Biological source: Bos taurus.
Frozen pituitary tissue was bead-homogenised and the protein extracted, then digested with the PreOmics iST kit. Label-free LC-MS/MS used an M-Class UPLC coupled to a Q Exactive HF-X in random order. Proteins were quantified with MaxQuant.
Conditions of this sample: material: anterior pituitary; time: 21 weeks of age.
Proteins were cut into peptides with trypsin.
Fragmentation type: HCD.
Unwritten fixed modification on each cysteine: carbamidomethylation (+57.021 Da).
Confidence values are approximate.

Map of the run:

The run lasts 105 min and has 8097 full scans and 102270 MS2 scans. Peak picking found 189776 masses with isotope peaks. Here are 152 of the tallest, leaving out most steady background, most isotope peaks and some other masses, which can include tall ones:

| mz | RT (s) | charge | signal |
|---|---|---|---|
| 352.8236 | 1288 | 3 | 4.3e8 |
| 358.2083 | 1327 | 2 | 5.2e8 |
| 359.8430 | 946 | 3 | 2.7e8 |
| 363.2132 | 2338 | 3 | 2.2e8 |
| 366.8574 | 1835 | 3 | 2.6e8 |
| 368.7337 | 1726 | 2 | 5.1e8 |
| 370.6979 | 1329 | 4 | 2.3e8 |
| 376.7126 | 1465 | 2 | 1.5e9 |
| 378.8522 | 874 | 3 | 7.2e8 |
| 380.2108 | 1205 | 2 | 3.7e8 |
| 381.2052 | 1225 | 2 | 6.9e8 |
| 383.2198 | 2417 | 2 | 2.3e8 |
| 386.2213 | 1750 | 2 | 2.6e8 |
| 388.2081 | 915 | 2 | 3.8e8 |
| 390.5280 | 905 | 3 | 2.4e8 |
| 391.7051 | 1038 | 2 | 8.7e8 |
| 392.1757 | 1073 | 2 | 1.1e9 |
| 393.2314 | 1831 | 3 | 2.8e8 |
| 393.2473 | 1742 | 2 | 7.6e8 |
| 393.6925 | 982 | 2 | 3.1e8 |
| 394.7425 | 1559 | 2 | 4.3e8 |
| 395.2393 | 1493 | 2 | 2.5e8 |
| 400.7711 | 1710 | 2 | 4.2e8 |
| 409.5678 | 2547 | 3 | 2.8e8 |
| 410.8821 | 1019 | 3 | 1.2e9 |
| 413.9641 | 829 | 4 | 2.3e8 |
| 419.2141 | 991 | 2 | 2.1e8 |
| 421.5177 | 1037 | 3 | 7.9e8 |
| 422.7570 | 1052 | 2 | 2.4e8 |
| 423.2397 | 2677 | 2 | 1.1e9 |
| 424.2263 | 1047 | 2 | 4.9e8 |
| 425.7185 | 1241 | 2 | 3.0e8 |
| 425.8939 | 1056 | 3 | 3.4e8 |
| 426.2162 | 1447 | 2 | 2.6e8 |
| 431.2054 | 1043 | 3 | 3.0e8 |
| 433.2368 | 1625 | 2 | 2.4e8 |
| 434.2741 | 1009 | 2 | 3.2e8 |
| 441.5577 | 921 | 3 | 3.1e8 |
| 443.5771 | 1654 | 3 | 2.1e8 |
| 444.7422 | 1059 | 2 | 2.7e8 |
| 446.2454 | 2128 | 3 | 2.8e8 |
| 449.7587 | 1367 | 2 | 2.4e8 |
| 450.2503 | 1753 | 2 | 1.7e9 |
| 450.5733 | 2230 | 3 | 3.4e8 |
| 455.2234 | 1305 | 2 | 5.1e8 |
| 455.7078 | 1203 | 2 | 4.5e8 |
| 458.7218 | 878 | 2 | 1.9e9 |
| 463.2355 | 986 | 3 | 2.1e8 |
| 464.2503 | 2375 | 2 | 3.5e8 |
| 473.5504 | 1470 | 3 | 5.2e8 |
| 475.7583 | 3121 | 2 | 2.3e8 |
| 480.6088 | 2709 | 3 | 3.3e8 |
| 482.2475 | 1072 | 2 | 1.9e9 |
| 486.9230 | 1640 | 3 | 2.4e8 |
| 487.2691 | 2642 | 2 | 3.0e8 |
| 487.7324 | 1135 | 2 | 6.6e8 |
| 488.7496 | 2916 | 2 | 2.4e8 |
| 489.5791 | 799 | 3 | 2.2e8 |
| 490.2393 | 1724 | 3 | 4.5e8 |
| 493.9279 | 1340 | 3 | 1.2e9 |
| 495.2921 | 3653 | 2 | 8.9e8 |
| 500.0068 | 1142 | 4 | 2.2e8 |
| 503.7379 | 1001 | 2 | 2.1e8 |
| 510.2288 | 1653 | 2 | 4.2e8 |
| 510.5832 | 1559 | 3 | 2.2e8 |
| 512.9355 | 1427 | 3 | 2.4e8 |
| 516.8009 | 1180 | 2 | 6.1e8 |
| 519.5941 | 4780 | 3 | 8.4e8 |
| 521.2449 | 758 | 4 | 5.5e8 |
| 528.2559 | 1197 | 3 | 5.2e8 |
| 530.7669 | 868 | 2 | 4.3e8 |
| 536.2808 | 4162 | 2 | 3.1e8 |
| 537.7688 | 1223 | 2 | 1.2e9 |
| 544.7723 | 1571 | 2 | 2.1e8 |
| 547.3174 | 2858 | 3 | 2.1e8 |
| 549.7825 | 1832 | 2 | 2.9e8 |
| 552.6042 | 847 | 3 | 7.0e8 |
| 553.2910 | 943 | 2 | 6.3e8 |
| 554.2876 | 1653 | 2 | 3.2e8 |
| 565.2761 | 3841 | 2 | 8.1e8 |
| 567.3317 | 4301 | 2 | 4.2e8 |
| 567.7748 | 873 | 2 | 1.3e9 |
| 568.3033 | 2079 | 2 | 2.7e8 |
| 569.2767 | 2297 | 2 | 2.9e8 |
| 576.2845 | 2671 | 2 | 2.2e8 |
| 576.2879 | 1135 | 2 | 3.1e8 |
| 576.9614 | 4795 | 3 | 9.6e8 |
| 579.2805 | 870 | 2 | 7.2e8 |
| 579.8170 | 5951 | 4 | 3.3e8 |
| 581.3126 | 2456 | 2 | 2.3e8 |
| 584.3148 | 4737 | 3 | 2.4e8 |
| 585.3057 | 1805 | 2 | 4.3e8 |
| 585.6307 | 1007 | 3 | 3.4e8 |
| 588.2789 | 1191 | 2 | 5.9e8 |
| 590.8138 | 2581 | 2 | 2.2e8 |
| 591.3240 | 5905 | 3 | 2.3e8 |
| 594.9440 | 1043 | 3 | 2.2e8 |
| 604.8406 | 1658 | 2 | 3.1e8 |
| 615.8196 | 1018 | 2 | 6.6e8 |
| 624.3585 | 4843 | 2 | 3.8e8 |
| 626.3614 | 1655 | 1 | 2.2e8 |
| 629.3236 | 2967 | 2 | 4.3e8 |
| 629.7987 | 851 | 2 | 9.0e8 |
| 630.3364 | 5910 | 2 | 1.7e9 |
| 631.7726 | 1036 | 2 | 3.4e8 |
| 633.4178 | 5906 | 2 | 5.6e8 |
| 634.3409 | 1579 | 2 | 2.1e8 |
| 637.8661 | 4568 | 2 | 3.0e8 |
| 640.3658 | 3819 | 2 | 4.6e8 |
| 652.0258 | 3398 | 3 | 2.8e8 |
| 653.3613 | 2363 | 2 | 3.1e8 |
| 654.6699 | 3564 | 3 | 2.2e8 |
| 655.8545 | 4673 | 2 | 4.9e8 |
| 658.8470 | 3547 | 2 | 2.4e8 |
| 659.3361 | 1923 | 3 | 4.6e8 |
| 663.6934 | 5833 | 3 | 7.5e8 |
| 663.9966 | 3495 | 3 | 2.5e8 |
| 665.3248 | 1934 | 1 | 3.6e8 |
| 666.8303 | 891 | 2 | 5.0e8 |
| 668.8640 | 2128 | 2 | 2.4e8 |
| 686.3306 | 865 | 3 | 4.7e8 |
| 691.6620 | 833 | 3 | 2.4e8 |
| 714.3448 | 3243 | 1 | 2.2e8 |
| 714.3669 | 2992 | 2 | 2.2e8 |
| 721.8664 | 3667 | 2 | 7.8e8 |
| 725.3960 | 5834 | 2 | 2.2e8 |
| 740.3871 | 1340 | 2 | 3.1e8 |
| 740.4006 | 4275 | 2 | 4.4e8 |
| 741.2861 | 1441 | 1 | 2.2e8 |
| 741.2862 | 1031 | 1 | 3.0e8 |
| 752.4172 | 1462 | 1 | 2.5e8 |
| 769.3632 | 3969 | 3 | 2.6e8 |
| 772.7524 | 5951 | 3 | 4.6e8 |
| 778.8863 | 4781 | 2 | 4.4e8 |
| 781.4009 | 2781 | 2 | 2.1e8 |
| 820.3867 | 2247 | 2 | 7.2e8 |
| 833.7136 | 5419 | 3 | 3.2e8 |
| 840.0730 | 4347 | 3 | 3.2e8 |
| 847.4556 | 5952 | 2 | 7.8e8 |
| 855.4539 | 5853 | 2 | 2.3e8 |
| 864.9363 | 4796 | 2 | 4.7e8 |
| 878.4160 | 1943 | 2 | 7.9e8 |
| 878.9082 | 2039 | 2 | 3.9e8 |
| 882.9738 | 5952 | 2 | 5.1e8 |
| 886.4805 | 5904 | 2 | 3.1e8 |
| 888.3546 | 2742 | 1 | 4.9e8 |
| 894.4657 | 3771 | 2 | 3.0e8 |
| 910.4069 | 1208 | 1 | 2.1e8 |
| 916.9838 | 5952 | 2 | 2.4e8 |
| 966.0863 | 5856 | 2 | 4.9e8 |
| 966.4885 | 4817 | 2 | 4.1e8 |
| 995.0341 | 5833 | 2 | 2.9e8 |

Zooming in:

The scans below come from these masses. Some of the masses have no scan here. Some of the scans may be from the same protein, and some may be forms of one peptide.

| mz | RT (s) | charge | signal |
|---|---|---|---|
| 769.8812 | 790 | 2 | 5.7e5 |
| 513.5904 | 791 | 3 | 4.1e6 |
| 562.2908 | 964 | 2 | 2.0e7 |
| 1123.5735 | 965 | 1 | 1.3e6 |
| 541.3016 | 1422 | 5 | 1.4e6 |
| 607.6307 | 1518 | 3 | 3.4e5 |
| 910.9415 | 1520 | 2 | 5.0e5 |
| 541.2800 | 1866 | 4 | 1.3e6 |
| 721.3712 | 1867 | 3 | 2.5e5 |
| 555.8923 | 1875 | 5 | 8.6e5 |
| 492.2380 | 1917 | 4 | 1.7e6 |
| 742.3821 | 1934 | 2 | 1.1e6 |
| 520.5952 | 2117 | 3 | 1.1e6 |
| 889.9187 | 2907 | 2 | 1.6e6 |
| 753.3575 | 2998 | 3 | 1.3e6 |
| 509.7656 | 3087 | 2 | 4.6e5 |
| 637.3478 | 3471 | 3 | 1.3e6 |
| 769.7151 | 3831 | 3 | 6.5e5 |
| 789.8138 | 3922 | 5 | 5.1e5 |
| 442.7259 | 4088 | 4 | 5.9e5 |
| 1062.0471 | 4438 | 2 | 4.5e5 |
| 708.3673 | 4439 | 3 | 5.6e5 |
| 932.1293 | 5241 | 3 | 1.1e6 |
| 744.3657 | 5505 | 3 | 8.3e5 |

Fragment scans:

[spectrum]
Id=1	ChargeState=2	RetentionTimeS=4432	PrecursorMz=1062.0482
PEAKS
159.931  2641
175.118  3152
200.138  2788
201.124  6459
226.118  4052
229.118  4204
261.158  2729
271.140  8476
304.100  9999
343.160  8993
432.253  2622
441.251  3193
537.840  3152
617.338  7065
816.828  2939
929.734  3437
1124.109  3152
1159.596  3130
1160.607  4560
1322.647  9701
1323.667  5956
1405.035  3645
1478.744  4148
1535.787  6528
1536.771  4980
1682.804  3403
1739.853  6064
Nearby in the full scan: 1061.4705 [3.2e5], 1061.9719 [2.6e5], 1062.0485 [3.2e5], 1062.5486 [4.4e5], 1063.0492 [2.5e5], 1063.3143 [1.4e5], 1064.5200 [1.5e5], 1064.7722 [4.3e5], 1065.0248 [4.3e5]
Labelled peaks:
ion	m/z
y1	175.118
y4	432.253
y7	617.338
y12	1159.596
y13	1322.647
y15	1478.744
y16	1535.787
y18	1739.853
b3	271.140
b5	441.251
internal-LS	201.124
Interpretation: AAQLGFGGVYVQTDVGGAGLSR (confidence 90%)
Protein: Isobutyryl-CoA dehydrogenase, mitochondrial (ACAD8, Q0NXR6)

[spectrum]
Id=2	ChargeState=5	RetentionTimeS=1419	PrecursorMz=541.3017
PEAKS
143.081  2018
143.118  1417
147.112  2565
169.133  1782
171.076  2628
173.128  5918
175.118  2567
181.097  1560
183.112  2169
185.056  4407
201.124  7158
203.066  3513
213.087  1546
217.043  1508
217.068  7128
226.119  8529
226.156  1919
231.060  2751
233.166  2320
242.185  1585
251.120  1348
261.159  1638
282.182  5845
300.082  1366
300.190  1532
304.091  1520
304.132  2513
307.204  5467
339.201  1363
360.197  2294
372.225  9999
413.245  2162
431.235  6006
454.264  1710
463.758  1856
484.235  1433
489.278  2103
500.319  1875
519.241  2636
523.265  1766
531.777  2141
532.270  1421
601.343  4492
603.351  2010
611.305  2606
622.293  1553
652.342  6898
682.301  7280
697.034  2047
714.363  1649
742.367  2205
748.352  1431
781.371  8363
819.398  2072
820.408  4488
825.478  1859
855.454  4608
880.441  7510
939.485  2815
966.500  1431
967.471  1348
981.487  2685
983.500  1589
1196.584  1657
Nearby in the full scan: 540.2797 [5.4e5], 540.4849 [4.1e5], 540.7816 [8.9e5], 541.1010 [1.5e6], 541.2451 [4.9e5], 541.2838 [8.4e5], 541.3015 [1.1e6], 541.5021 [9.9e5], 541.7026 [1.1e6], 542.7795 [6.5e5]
Labelled peaks:
ion	m/z
y1	147.112
y3	372.225
y4	500.319
y5^2	307.204
y7	825.478
y7^2	413.245
b2	231.060
b7	742.367
b11	1196.584
b19^3	697.034
b3-H2O	300.082
a2	203.066
Interpretation: DDSAKPKPEEVVKPVKEPDIKPQK via the M+1 peak (confidence 90%)
Protein: BRO1 domain-containing protein BROX (BROX, A0AAA9S9F0)

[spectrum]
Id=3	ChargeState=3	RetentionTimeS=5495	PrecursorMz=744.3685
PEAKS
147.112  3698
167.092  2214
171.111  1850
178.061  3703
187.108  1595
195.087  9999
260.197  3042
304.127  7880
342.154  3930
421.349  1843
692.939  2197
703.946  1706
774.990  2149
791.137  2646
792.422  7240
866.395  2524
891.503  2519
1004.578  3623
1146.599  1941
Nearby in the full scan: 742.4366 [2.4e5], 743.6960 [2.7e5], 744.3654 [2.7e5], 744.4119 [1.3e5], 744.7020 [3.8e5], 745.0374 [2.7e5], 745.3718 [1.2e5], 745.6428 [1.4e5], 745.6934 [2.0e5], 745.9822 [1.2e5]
Labelled peaks:
ion	m/z
y1	147.112
y2	260.197
y8	792.422
y9	891.503
y10	1004.578
b2	195.087
b3	342.154
a2	167.092
internal-AV	171.111
internal-VS	187.108
Interpretation: GHFQNTEFHELVSAVGSMLK (confidence 90%)
Protein: Serine hydrolase RBBP9 (RBBP9, A0AAA9SZ65)

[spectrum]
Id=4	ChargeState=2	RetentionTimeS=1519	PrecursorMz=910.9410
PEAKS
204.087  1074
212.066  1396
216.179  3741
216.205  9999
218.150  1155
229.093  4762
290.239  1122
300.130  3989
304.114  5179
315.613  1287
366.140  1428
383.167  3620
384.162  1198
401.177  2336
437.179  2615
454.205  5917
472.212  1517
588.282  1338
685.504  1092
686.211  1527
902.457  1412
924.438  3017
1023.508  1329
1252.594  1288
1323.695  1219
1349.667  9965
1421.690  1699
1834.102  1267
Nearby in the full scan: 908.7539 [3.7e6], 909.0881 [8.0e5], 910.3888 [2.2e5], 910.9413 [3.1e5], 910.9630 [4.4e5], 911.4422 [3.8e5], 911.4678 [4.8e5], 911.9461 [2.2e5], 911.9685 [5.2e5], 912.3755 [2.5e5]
Labelled peaks:
ion	m/z
y2	218.150
y10	924.438
y11	1023.508
y15	1349.667
b2	229.093
b3	300.130
b4	401.177
b5	472.212
b2-NH3	212.066
b4-H2O	383.167
b5-H2O	454.205
Interpretation: NNATAPSAAVGSSGPYSAAK (confidence 90%)
Protein: Nuclear pore complex protein Nup214 (NUP214, F1MH31)

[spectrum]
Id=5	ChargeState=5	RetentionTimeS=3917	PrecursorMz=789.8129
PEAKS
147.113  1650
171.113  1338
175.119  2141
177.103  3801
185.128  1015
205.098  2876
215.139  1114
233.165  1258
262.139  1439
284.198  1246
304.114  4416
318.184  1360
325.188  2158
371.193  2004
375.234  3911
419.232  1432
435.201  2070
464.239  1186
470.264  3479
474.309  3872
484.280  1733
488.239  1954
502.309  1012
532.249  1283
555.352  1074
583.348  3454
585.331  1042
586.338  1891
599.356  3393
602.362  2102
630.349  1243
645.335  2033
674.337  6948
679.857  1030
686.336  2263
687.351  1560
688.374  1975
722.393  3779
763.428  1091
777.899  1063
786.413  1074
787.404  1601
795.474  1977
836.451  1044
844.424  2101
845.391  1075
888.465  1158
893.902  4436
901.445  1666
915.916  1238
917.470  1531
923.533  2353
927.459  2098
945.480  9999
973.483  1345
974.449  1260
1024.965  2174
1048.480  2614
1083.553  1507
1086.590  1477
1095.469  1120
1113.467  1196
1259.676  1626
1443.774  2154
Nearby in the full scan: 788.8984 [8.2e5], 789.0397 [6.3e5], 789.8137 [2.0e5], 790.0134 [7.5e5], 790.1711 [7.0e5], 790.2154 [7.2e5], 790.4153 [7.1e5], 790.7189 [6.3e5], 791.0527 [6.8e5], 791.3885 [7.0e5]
Labelled peaks:
ion	m/z
y1	147.113
y7	763.428
y12	1259.676
y12^2	630.349
y14	1443.774
y14^2	722.393
y15^2	786.413
b3	435.201
b4	532.249
b5	645.335
b7	844.424
b8	945.480
y15-NH3^2	777.899
b8-H2O	927.459
b8-H2O^2	464.239
internal-PVQ	325.188
internal-PPPPPL	599.356
Interpretation: RYDPLQATPPPPPLPVQYSQGAQPSPNTALGLHAHTK (confidence 90%)
Protein: Zona occludens protein 1 (TJP1, A0AAA9S4Y0)
Looks chimeric with: AIVDALPPPCESACTIPTDVDK, charge 3, m/z 790.38; its peaks: b2 185.128, y2 262.139, b3 284.198, b5 470.264, b6 583.348, y6 674.337, y8 888.465

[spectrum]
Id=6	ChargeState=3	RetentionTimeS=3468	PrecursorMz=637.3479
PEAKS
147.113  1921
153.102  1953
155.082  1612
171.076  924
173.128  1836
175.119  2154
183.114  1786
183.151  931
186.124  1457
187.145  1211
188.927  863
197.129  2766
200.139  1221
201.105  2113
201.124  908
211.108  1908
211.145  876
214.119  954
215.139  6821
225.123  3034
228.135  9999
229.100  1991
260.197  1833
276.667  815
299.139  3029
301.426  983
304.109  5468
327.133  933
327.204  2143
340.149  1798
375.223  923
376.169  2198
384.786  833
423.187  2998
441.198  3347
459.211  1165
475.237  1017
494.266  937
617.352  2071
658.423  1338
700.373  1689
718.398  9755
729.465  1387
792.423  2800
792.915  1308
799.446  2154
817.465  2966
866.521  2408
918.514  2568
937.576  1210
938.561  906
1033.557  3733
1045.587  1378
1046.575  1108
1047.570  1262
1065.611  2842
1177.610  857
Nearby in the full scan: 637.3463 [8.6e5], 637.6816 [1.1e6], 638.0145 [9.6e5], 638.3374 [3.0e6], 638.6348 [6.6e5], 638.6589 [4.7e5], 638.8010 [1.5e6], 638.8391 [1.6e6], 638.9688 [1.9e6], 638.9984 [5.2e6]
Labelled peaks:
ion	m/z
y1	175.119
y6	658.423
y7	729.465
y8	866.521
y9	937.576
y11	1065.611
y16^2	792.423
b2	228.135
b3	327.204
b2-NH3	211.108
a2	200.139
Interpretation: INVASCSLGAAHASIVLAR (confidence 90%)
Protein: Isobutyryl-CoA dehydrogenase, mitochondrial (ACAD8, Q0NXR6)

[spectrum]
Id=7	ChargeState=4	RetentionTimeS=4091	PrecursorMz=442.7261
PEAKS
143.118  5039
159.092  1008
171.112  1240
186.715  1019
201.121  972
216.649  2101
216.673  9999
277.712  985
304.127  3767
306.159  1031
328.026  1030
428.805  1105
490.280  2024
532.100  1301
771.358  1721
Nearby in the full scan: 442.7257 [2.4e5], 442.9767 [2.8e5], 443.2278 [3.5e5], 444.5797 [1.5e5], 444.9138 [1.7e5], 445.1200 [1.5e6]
Labelled peaks:
ion	m/z
y7	771.358
b2	171.112
a2	143.118
imm W	159.092
Interpretation: GIWHAFTALDLDHSGK (confidence 60%)
Protein: Switch-associated protein 70 (SWAP70, P0C1G6), if the peptide is right

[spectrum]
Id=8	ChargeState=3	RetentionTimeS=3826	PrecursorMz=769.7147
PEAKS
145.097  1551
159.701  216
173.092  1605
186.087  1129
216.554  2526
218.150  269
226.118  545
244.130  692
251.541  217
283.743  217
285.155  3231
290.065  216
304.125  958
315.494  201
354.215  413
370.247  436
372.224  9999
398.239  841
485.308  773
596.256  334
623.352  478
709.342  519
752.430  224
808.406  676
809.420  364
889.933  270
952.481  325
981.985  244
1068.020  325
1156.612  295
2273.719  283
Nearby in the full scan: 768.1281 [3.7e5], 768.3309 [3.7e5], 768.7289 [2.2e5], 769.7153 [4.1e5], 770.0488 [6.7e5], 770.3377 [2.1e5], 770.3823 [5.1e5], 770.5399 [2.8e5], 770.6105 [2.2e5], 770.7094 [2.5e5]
Labelled peaks:
ion	m/z
y2	218.150
y5	596.256
y6	709.342
y7	808.406
y15^2	889.933
y17^2	981.985
y19^2	1068.020
b2	173.092
b3	244.130
b3-H2O	226.118
a2	145.097
Interpretation: TAATALQEEREDAIVLCSMAK (confidence 90%)
Protein: Isobutyryl-CoA dehydrogenase, mitochondrial (ACAD8, Q0NXR6)

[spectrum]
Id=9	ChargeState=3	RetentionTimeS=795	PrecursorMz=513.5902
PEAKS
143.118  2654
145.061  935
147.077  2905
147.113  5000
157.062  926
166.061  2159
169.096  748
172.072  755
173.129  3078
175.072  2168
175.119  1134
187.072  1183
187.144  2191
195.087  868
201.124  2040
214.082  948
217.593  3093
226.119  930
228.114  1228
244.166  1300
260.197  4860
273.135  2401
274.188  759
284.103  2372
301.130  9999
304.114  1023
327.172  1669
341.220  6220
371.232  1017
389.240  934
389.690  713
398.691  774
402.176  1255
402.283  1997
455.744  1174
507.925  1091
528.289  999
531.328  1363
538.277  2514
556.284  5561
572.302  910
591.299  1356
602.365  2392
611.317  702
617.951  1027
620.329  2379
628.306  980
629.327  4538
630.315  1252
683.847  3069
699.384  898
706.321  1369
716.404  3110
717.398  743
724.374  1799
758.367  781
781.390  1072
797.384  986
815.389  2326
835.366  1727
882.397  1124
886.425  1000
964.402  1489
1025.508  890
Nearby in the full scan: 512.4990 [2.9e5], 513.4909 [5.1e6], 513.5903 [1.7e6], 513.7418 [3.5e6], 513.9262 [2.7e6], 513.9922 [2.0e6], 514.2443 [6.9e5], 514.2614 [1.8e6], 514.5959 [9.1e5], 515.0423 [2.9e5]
Labelled peaks:
ion	m/z
y1	147.113
y2	244.166
y3	341.220
y6	572.302
y7	629.327
y8	758.367
y9	815.389
y10	886.425
b6	556.284
b7^2	327.172
b8	724.374
b9	781.390
y7-H2O	611.317
y9-H2O	797.384
b6-H2O	538.277
a6	528.289
internal-APG	226.119
Interpretation: SRAPGSPAGEGSGSPPK (confidence 99%)
Protein: Alpha-adducin (ADD1, A0A3Q1MTX3)

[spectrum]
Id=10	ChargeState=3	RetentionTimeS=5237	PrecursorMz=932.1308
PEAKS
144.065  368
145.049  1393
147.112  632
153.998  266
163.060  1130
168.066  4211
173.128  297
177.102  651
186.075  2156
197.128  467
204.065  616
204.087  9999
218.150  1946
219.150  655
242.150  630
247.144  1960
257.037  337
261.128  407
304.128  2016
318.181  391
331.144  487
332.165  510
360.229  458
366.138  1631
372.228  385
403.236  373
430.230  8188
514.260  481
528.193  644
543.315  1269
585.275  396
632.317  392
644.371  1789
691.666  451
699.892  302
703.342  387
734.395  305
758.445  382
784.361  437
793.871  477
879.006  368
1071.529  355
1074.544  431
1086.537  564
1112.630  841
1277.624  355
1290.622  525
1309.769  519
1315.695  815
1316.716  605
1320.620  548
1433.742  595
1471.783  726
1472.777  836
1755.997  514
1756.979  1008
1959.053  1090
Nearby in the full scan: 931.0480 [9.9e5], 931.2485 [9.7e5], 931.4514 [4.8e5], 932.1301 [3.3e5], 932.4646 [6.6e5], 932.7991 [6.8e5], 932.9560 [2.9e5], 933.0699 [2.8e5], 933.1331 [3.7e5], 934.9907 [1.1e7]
Labelled peaks: no assignments
Interpretation: no peptide assigned

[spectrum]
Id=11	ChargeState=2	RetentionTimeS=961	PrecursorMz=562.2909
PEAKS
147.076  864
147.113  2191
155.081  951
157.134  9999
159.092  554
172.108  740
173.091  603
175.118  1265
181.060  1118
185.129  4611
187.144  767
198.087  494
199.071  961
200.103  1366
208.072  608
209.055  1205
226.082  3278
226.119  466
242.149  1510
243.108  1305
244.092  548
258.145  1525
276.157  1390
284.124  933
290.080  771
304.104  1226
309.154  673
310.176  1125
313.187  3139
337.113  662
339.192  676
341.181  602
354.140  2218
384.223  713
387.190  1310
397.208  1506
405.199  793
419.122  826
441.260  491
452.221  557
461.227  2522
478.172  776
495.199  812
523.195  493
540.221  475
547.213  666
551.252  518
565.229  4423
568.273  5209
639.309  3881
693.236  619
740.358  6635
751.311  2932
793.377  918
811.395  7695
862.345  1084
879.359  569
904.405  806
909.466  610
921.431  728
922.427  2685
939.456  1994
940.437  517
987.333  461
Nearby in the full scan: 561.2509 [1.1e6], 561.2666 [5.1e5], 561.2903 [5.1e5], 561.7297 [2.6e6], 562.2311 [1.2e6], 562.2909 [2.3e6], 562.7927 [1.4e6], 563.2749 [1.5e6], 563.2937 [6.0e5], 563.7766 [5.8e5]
Labelled peaks:
ion	m/z
y1	147.113
y2	310.176
y3	397.208
y5	568.273
y6	639.309
y7	740.358
y8	811.395
y9	939.456
b2	185.129
b3	313.187
b4	384.223
y5-NH3	551.252
y8-H2O	793.377
y9-NH3	922.427
y9-H2O^2	461.227
a2	157.134
internal-AT-H2O	155.081
internal-QA-CO	172.108
internal-AT	173.091
internal-QA	200.103
internal-LQ	242.149
internal-AGN	243.108
Interpretation: ALQATAGNSYK (confidence 99%)
Protein: Lysosome-associated membrane glycoprotein 1 (LAMP1, Q05204)

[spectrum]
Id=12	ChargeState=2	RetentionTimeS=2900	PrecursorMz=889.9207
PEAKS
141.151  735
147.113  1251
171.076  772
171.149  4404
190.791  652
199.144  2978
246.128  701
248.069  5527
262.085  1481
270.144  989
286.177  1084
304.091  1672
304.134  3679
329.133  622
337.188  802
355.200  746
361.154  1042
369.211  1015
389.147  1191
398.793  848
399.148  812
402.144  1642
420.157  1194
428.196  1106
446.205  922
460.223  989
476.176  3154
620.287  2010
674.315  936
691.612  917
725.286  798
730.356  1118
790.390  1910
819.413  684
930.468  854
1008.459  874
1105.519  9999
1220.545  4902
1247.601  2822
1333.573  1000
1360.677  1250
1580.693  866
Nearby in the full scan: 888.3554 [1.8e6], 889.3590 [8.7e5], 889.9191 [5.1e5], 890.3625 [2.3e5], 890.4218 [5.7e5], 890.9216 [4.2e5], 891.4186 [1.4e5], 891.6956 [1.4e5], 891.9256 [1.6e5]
Labelled peaks:
ion	m/z
y1	147.113
y5	620.287
y7	790.390
y9	1008.459
y10	1105.519
y11	1220.545
y14	1580.693
b2	199.144
b3	286.177
b4	446.205
b6	674.315
b4-H2O	428.196
a2	171.149
internal-SC	248.069
internal-SCI	361.154
internal-CID	389.147
internal-VSCI	460.223
Interpretation: VVSCIDPSMGLSEEQK (confidence 99%)
Protein: Isobutyryl-CoA dehydrogenase, mitochondrial (ACAD8, Q0NXR6)

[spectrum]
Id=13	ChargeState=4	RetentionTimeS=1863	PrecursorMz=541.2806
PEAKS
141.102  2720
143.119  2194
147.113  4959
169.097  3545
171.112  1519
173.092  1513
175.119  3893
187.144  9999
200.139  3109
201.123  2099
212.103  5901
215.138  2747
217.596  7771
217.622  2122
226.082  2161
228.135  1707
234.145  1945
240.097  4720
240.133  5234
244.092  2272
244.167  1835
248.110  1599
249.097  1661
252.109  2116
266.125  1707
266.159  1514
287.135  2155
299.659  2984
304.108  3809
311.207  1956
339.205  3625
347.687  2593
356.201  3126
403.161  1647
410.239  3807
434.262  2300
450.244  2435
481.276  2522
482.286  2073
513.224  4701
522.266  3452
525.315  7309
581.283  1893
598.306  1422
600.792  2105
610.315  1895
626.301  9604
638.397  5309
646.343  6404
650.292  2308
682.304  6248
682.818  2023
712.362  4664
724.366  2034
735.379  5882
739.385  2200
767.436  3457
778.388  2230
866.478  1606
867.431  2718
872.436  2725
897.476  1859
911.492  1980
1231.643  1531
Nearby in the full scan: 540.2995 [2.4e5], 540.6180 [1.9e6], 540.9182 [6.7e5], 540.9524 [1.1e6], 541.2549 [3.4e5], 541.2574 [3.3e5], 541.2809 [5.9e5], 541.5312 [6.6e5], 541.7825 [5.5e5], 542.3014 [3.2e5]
Labelled peaks:
ion	m/z
y1	147.113
y2	234.145
y4	434.262
y6	646.343
y8	911.492
y13^2	712.362
b4	513.224
b5	626.301
b6	739.385
y11-NH3^2	598.306
b4-H2O^2	248.110
internal-PNETAH	650.292
Interpretation: FNHNLLPNETAHKPDLSSK (confidence 90%)
Protein: Zona occludens protein 1 (TJP1, A0AAA9S4Y0)

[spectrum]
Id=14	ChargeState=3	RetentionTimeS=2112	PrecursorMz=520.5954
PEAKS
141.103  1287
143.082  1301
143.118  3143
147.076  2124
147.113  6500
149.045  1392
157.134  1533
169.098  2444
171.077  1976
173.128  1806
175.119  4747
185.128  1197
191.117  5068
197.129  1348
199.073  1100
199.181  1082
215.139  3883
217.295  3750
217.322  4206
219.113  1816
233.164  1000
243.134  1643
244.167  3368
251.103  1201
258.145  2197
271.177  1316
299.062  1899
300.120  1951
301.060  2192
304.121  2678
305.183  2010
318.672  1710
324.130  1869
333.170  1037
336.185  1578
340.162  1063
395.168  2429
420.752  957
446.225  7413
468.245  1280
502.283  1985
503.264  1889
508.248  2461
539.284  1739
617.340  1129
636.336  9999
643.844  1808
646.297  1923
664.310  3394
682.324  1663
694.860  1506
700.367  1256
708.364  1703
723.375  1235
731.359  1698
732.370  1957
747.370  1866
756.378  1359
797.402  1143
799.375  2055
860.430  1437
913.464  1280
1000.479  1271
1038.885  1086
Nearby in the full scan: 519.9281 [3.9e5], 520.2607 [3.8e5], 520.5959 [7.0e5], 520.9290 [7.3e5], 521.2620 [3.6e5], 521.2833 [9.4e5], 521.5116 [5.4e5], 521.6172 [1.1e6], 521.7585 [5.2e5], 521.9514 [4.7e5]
Labelled peaks:
ion	m/z
y1	147.113
y3	305.183
y4	468.245
y5	539.284
y6	636.336
y6^2	318.672
b3	324.130
b4	395.168
b5	508.248
b7	682.324
y7-H2O	747.370
b7-H2O	664.310
Interpretation: ADHALSSLEPAYSAK (confidence 99%)
Protein: BRO1 domain-containing protein BROX (BROX, A0AAA9S9F0)

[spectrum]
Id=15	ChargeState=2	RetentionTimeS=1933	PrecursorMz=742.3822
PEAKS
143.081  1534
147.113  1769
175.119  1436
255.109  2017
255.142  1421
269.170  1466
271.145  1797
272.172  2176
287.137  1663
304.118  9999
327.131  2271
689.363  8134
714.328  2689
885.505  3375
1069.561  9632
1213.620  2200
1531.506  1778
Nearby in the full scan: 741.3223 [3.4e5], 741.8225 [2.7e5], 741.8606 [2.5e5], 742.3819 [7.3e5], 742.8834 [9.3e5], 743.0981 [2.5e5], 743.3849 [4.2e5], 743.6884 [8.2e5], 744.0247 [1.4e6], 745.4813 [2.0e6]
Labelled peaks:
ion	m/z
y1	147.113
y6	689.363
y10	1069.561
y12	1213.620
b2	143.081
Interpretation: AAQGSPSPVPSMVQK (confidence 90%)
Protein: Nuclear pore complex protein Nup214 (NUP214, F1MH31)

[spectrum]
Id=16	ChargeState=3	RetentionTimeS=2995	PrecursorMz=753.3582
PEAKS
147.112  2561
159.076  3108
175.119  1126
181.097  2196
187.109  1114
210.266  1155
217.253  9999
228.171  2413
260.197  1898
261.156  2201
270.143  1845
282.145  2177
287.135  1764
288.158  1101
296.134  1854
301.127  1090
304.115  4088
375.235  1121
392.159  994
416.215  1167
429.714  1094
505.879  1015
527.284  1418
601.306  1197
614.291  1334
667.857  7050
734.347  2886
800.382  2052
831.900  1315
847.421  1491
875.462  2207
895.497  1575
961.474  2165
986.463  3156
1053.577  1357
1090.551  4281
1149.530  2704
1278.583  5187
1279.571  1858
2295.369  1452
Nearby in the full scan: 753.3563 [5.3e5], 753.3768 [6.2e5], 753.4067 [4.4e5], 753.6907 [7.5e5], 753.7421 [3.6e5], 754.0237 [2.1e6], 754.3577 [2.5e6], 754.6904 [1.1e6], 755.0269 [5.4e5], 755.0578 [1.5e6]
Labelled peaks:
ion	m/z
y1	147.112
y2	261.156
y5	614.291
y7	800.382
y18^2	986.463
b2	159.076
b3	287.135
Interpretation: SAQPPEFDSGVETLSVHTDNK (confidence 90%)
Protein: Zona occludens protein 1 (TJP1, A0AAA9S4Y0)

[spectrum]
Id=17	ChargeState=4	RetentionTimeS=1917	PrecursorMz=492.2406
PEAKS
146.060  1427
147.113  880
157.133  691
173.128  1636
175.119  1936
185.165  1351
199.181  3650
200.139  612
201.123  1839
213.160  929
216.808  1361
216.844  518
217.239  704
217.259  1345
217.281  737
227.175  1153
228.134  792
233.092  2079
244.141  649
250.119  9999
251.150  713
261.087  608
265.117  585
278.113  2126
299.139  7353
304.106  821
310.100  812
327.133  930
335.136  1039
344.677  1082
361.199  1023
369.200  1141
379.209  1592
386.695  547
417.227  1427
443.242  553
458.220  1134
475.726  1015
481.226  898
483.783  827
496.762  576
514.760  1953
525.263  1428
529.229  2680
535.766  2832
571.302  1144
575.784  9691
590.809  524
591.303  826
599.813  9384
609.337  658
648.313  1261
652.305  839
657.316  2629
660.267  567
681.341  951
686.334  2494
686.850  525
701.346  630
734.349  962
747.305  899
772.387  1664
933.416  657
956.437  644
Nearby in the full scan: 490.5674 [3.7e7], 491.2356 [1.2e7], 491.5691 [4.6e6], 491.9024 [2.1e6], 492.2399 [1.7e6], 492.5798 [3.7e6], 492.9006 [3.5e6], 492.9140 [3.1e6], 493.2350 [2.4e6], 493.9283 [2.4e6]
Labelled peaks:
ion	m/z
y1	175.119
y3	369.200
y4	529.229
y4^2	265.117
y5	660.267
y6	747.305
b4	458.220
b6	652.305
b9^2	496.762
Interpretation: KVDDGHIININSMCGHR (confidence 90%)
Protein: Dehydrogenase/reductase SDR family member 11 (DHRS11, Q3ZBV9)

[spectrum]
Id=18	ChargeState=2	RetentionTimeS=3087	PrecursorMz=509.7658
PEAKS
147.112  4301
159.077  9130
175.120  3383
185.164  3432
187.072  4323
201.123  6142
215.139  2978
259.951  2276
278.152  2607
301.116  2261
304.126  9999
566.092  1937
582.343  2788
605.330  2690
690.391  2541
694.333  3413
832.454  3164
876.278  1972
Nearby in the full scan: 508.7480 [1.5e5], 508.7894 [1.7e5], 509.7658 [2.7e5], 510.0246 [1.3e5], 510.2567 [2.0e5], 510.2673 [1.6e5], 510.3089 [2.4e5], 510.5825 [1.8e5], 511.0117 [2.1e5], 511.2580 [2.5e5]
Labelled peaks:
ion	m/z
y1	147.112
y2	278.152
y5	605.330
y8	832.454
b2	187.072
b4	301.116
a2	159.077
Interpretation: DAGGLVIDMK (confidence 99%)
Protein: Nuclear pore complex protein Nup214 (NUP214, F1MH31)

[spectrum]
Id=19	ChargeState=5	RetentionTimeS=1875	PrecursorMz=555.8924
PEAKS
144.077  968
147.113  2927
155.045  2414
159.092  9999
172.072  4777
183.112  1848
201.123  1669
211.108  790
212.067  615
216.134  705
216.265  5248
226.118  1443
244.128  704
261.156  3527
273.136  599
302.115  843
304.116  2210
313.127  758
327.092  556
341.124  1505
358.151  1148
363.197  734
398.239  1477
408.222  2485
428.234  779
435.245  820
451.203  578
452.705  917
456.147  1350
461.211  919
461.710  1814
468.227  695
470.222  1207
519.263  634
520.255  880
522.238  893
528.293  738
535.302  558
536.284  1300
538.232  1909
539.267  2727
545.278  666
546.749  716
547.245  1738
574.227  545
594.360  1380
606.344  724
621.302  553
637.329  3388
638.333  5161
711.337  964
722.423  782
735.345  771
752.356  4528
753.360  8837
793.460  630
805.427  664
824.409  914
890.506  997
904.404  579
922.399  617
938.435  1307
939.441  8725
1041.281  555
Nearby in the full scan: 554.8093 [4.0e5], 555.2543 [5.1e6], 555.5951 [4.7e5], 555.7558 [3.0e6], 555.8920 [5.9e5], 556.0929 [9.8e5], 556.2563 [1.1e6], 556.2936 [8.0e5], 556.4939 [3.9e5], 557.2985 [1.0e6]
Labelled peaks:
ion	m/z
y1	147.113
y4	398.239
y6	594.360
y8	722.423
y9	793.460
y10	890.506
b2	244.128
b2-H2O	226.118
a2	216.134
Interpretation: KDESHSTSFKPPEVTSKPAGAPVPGPK (confidence 90%)
Protein: Zona occludens protein 1 (TJP1, A0AAA9S4Y0)
Looks chimeric with: GNWDTQFNK, charge 2, m/z 555.25; its peaks: b2 172.072, y2 261.156, b3 358.151, y3 408.222, y4 536.284, b5 574.227, y5 637.329, y6 752.356, y7 938.435

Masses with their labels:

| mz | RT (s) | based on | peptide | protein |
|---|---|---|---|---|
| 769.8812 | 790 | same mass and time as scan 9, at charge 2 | SRAPGSPAGEGSGSPPK | ADD1 |
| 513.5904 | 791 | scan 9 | SRAPGSPAGEGSGSPPK | ADD1 |
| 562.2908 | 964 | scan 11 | ALQATAGNSYK | LAMP1 |
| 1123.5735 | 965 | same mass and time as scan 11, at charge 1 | ALQATAGNSYK | LAMP1 |
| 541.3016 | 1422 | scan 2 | DDSAKPKPEEVVKPVKEPDIKPQK via the M+1 peak | BROX |
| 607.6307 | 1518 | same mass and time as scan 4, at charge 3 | NNATAPSAAVGSSGPYSAAK | NUP214 |
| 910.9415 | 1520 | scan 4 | NNATAPSAAVGSSGPYSAAK | NUP214 |
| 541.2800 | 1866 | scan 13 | FNHNLLPNETAHKPDLSSK | TJP1 |
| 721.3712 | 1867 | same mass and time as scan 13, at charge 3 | FNHNLLPNETAHKPDLSSK | TJP1 |
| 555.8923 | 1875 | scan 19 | KDESHSTSFKPPEVTSKPAGAPVPGPK | TJP1 |
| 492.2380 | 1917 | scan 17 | KVDDGHIININSMCGHR | DHRS11 |
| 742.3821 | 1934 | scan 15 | AAQGSPSPVPSMVQK | NUP214 |
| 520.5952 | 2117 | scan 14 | ADHALSSLEPAYSAK | BROX |
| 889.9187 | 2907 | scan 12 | VVSCIDPSMGLSEEQK | ACAD8 |
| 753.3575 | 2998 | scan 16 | SAQPPEFDSGVETLSVHTDNK | TJP1 |
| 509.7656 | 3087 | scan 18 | DAGGLVIDMK | NUP214 |
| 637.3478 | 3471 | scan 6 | INVASCSLGAAHASIVLAR | ACAD8 |
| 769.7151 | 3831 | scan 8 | TAATALQEEREDAIVLCSMAK | ACAD8 |
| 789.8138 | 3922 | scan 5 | RYDPLQATPPPPPLPVQYSQGAQPSPNTALGLHAHTK | TJP1 |
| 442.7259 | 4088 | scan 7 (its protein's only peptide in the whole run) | GIWHAFTALDLDHSGK (uncertain) | SWAP70, if the peptide is right (rests on one peptide) |
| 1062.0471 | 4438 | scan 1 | AAQLGFGGVYVQTDVGGAGLSR | ACAD8 |
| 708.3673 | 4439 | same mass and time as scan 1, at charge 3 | AAQLGFGGVYVQTDVGGAGLSR | ACAD8 |
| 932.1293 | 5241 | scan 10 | not assigned | - |
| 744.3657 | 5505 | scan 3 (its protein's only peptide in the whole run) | GHFQNTEFHELVSAVGSMLK | RBBP9 (rests on one peptide) |

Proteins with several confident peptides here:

- Scans 1, 6, 8 and 12: 4 peptides of Isobutyryl-CoA dehydrogenase, mitochondrial (ACAD8, Q0NXR6). These scans cover residues 32-47, 82-103, 279-297 and 336-356 of its 416 residues.
- Scans 2 and 14: 2 peptides of BRO1 domain-containing protein BROX (BROX, A0AAA9S9F0). These scans cover residues 234-248 and 392-415 of its 422 residues.
- Scans 4, 15 and 18: 3 peptides of Nuclear pore complex protein Nup214 (NUP214, F1MH31). These scans cover residues 199-208, 697-711 and 1175-1194 of its 2141 residues.
- Scans 5, 13, 16 and 19: 4 peptides of Zona occludens protein 1 (TJP1, A0AAA9S4Y0). These scans cover residues 1370-1396, 1505-1541, 1637-1655 and 1666-1686 of its 1855 residues.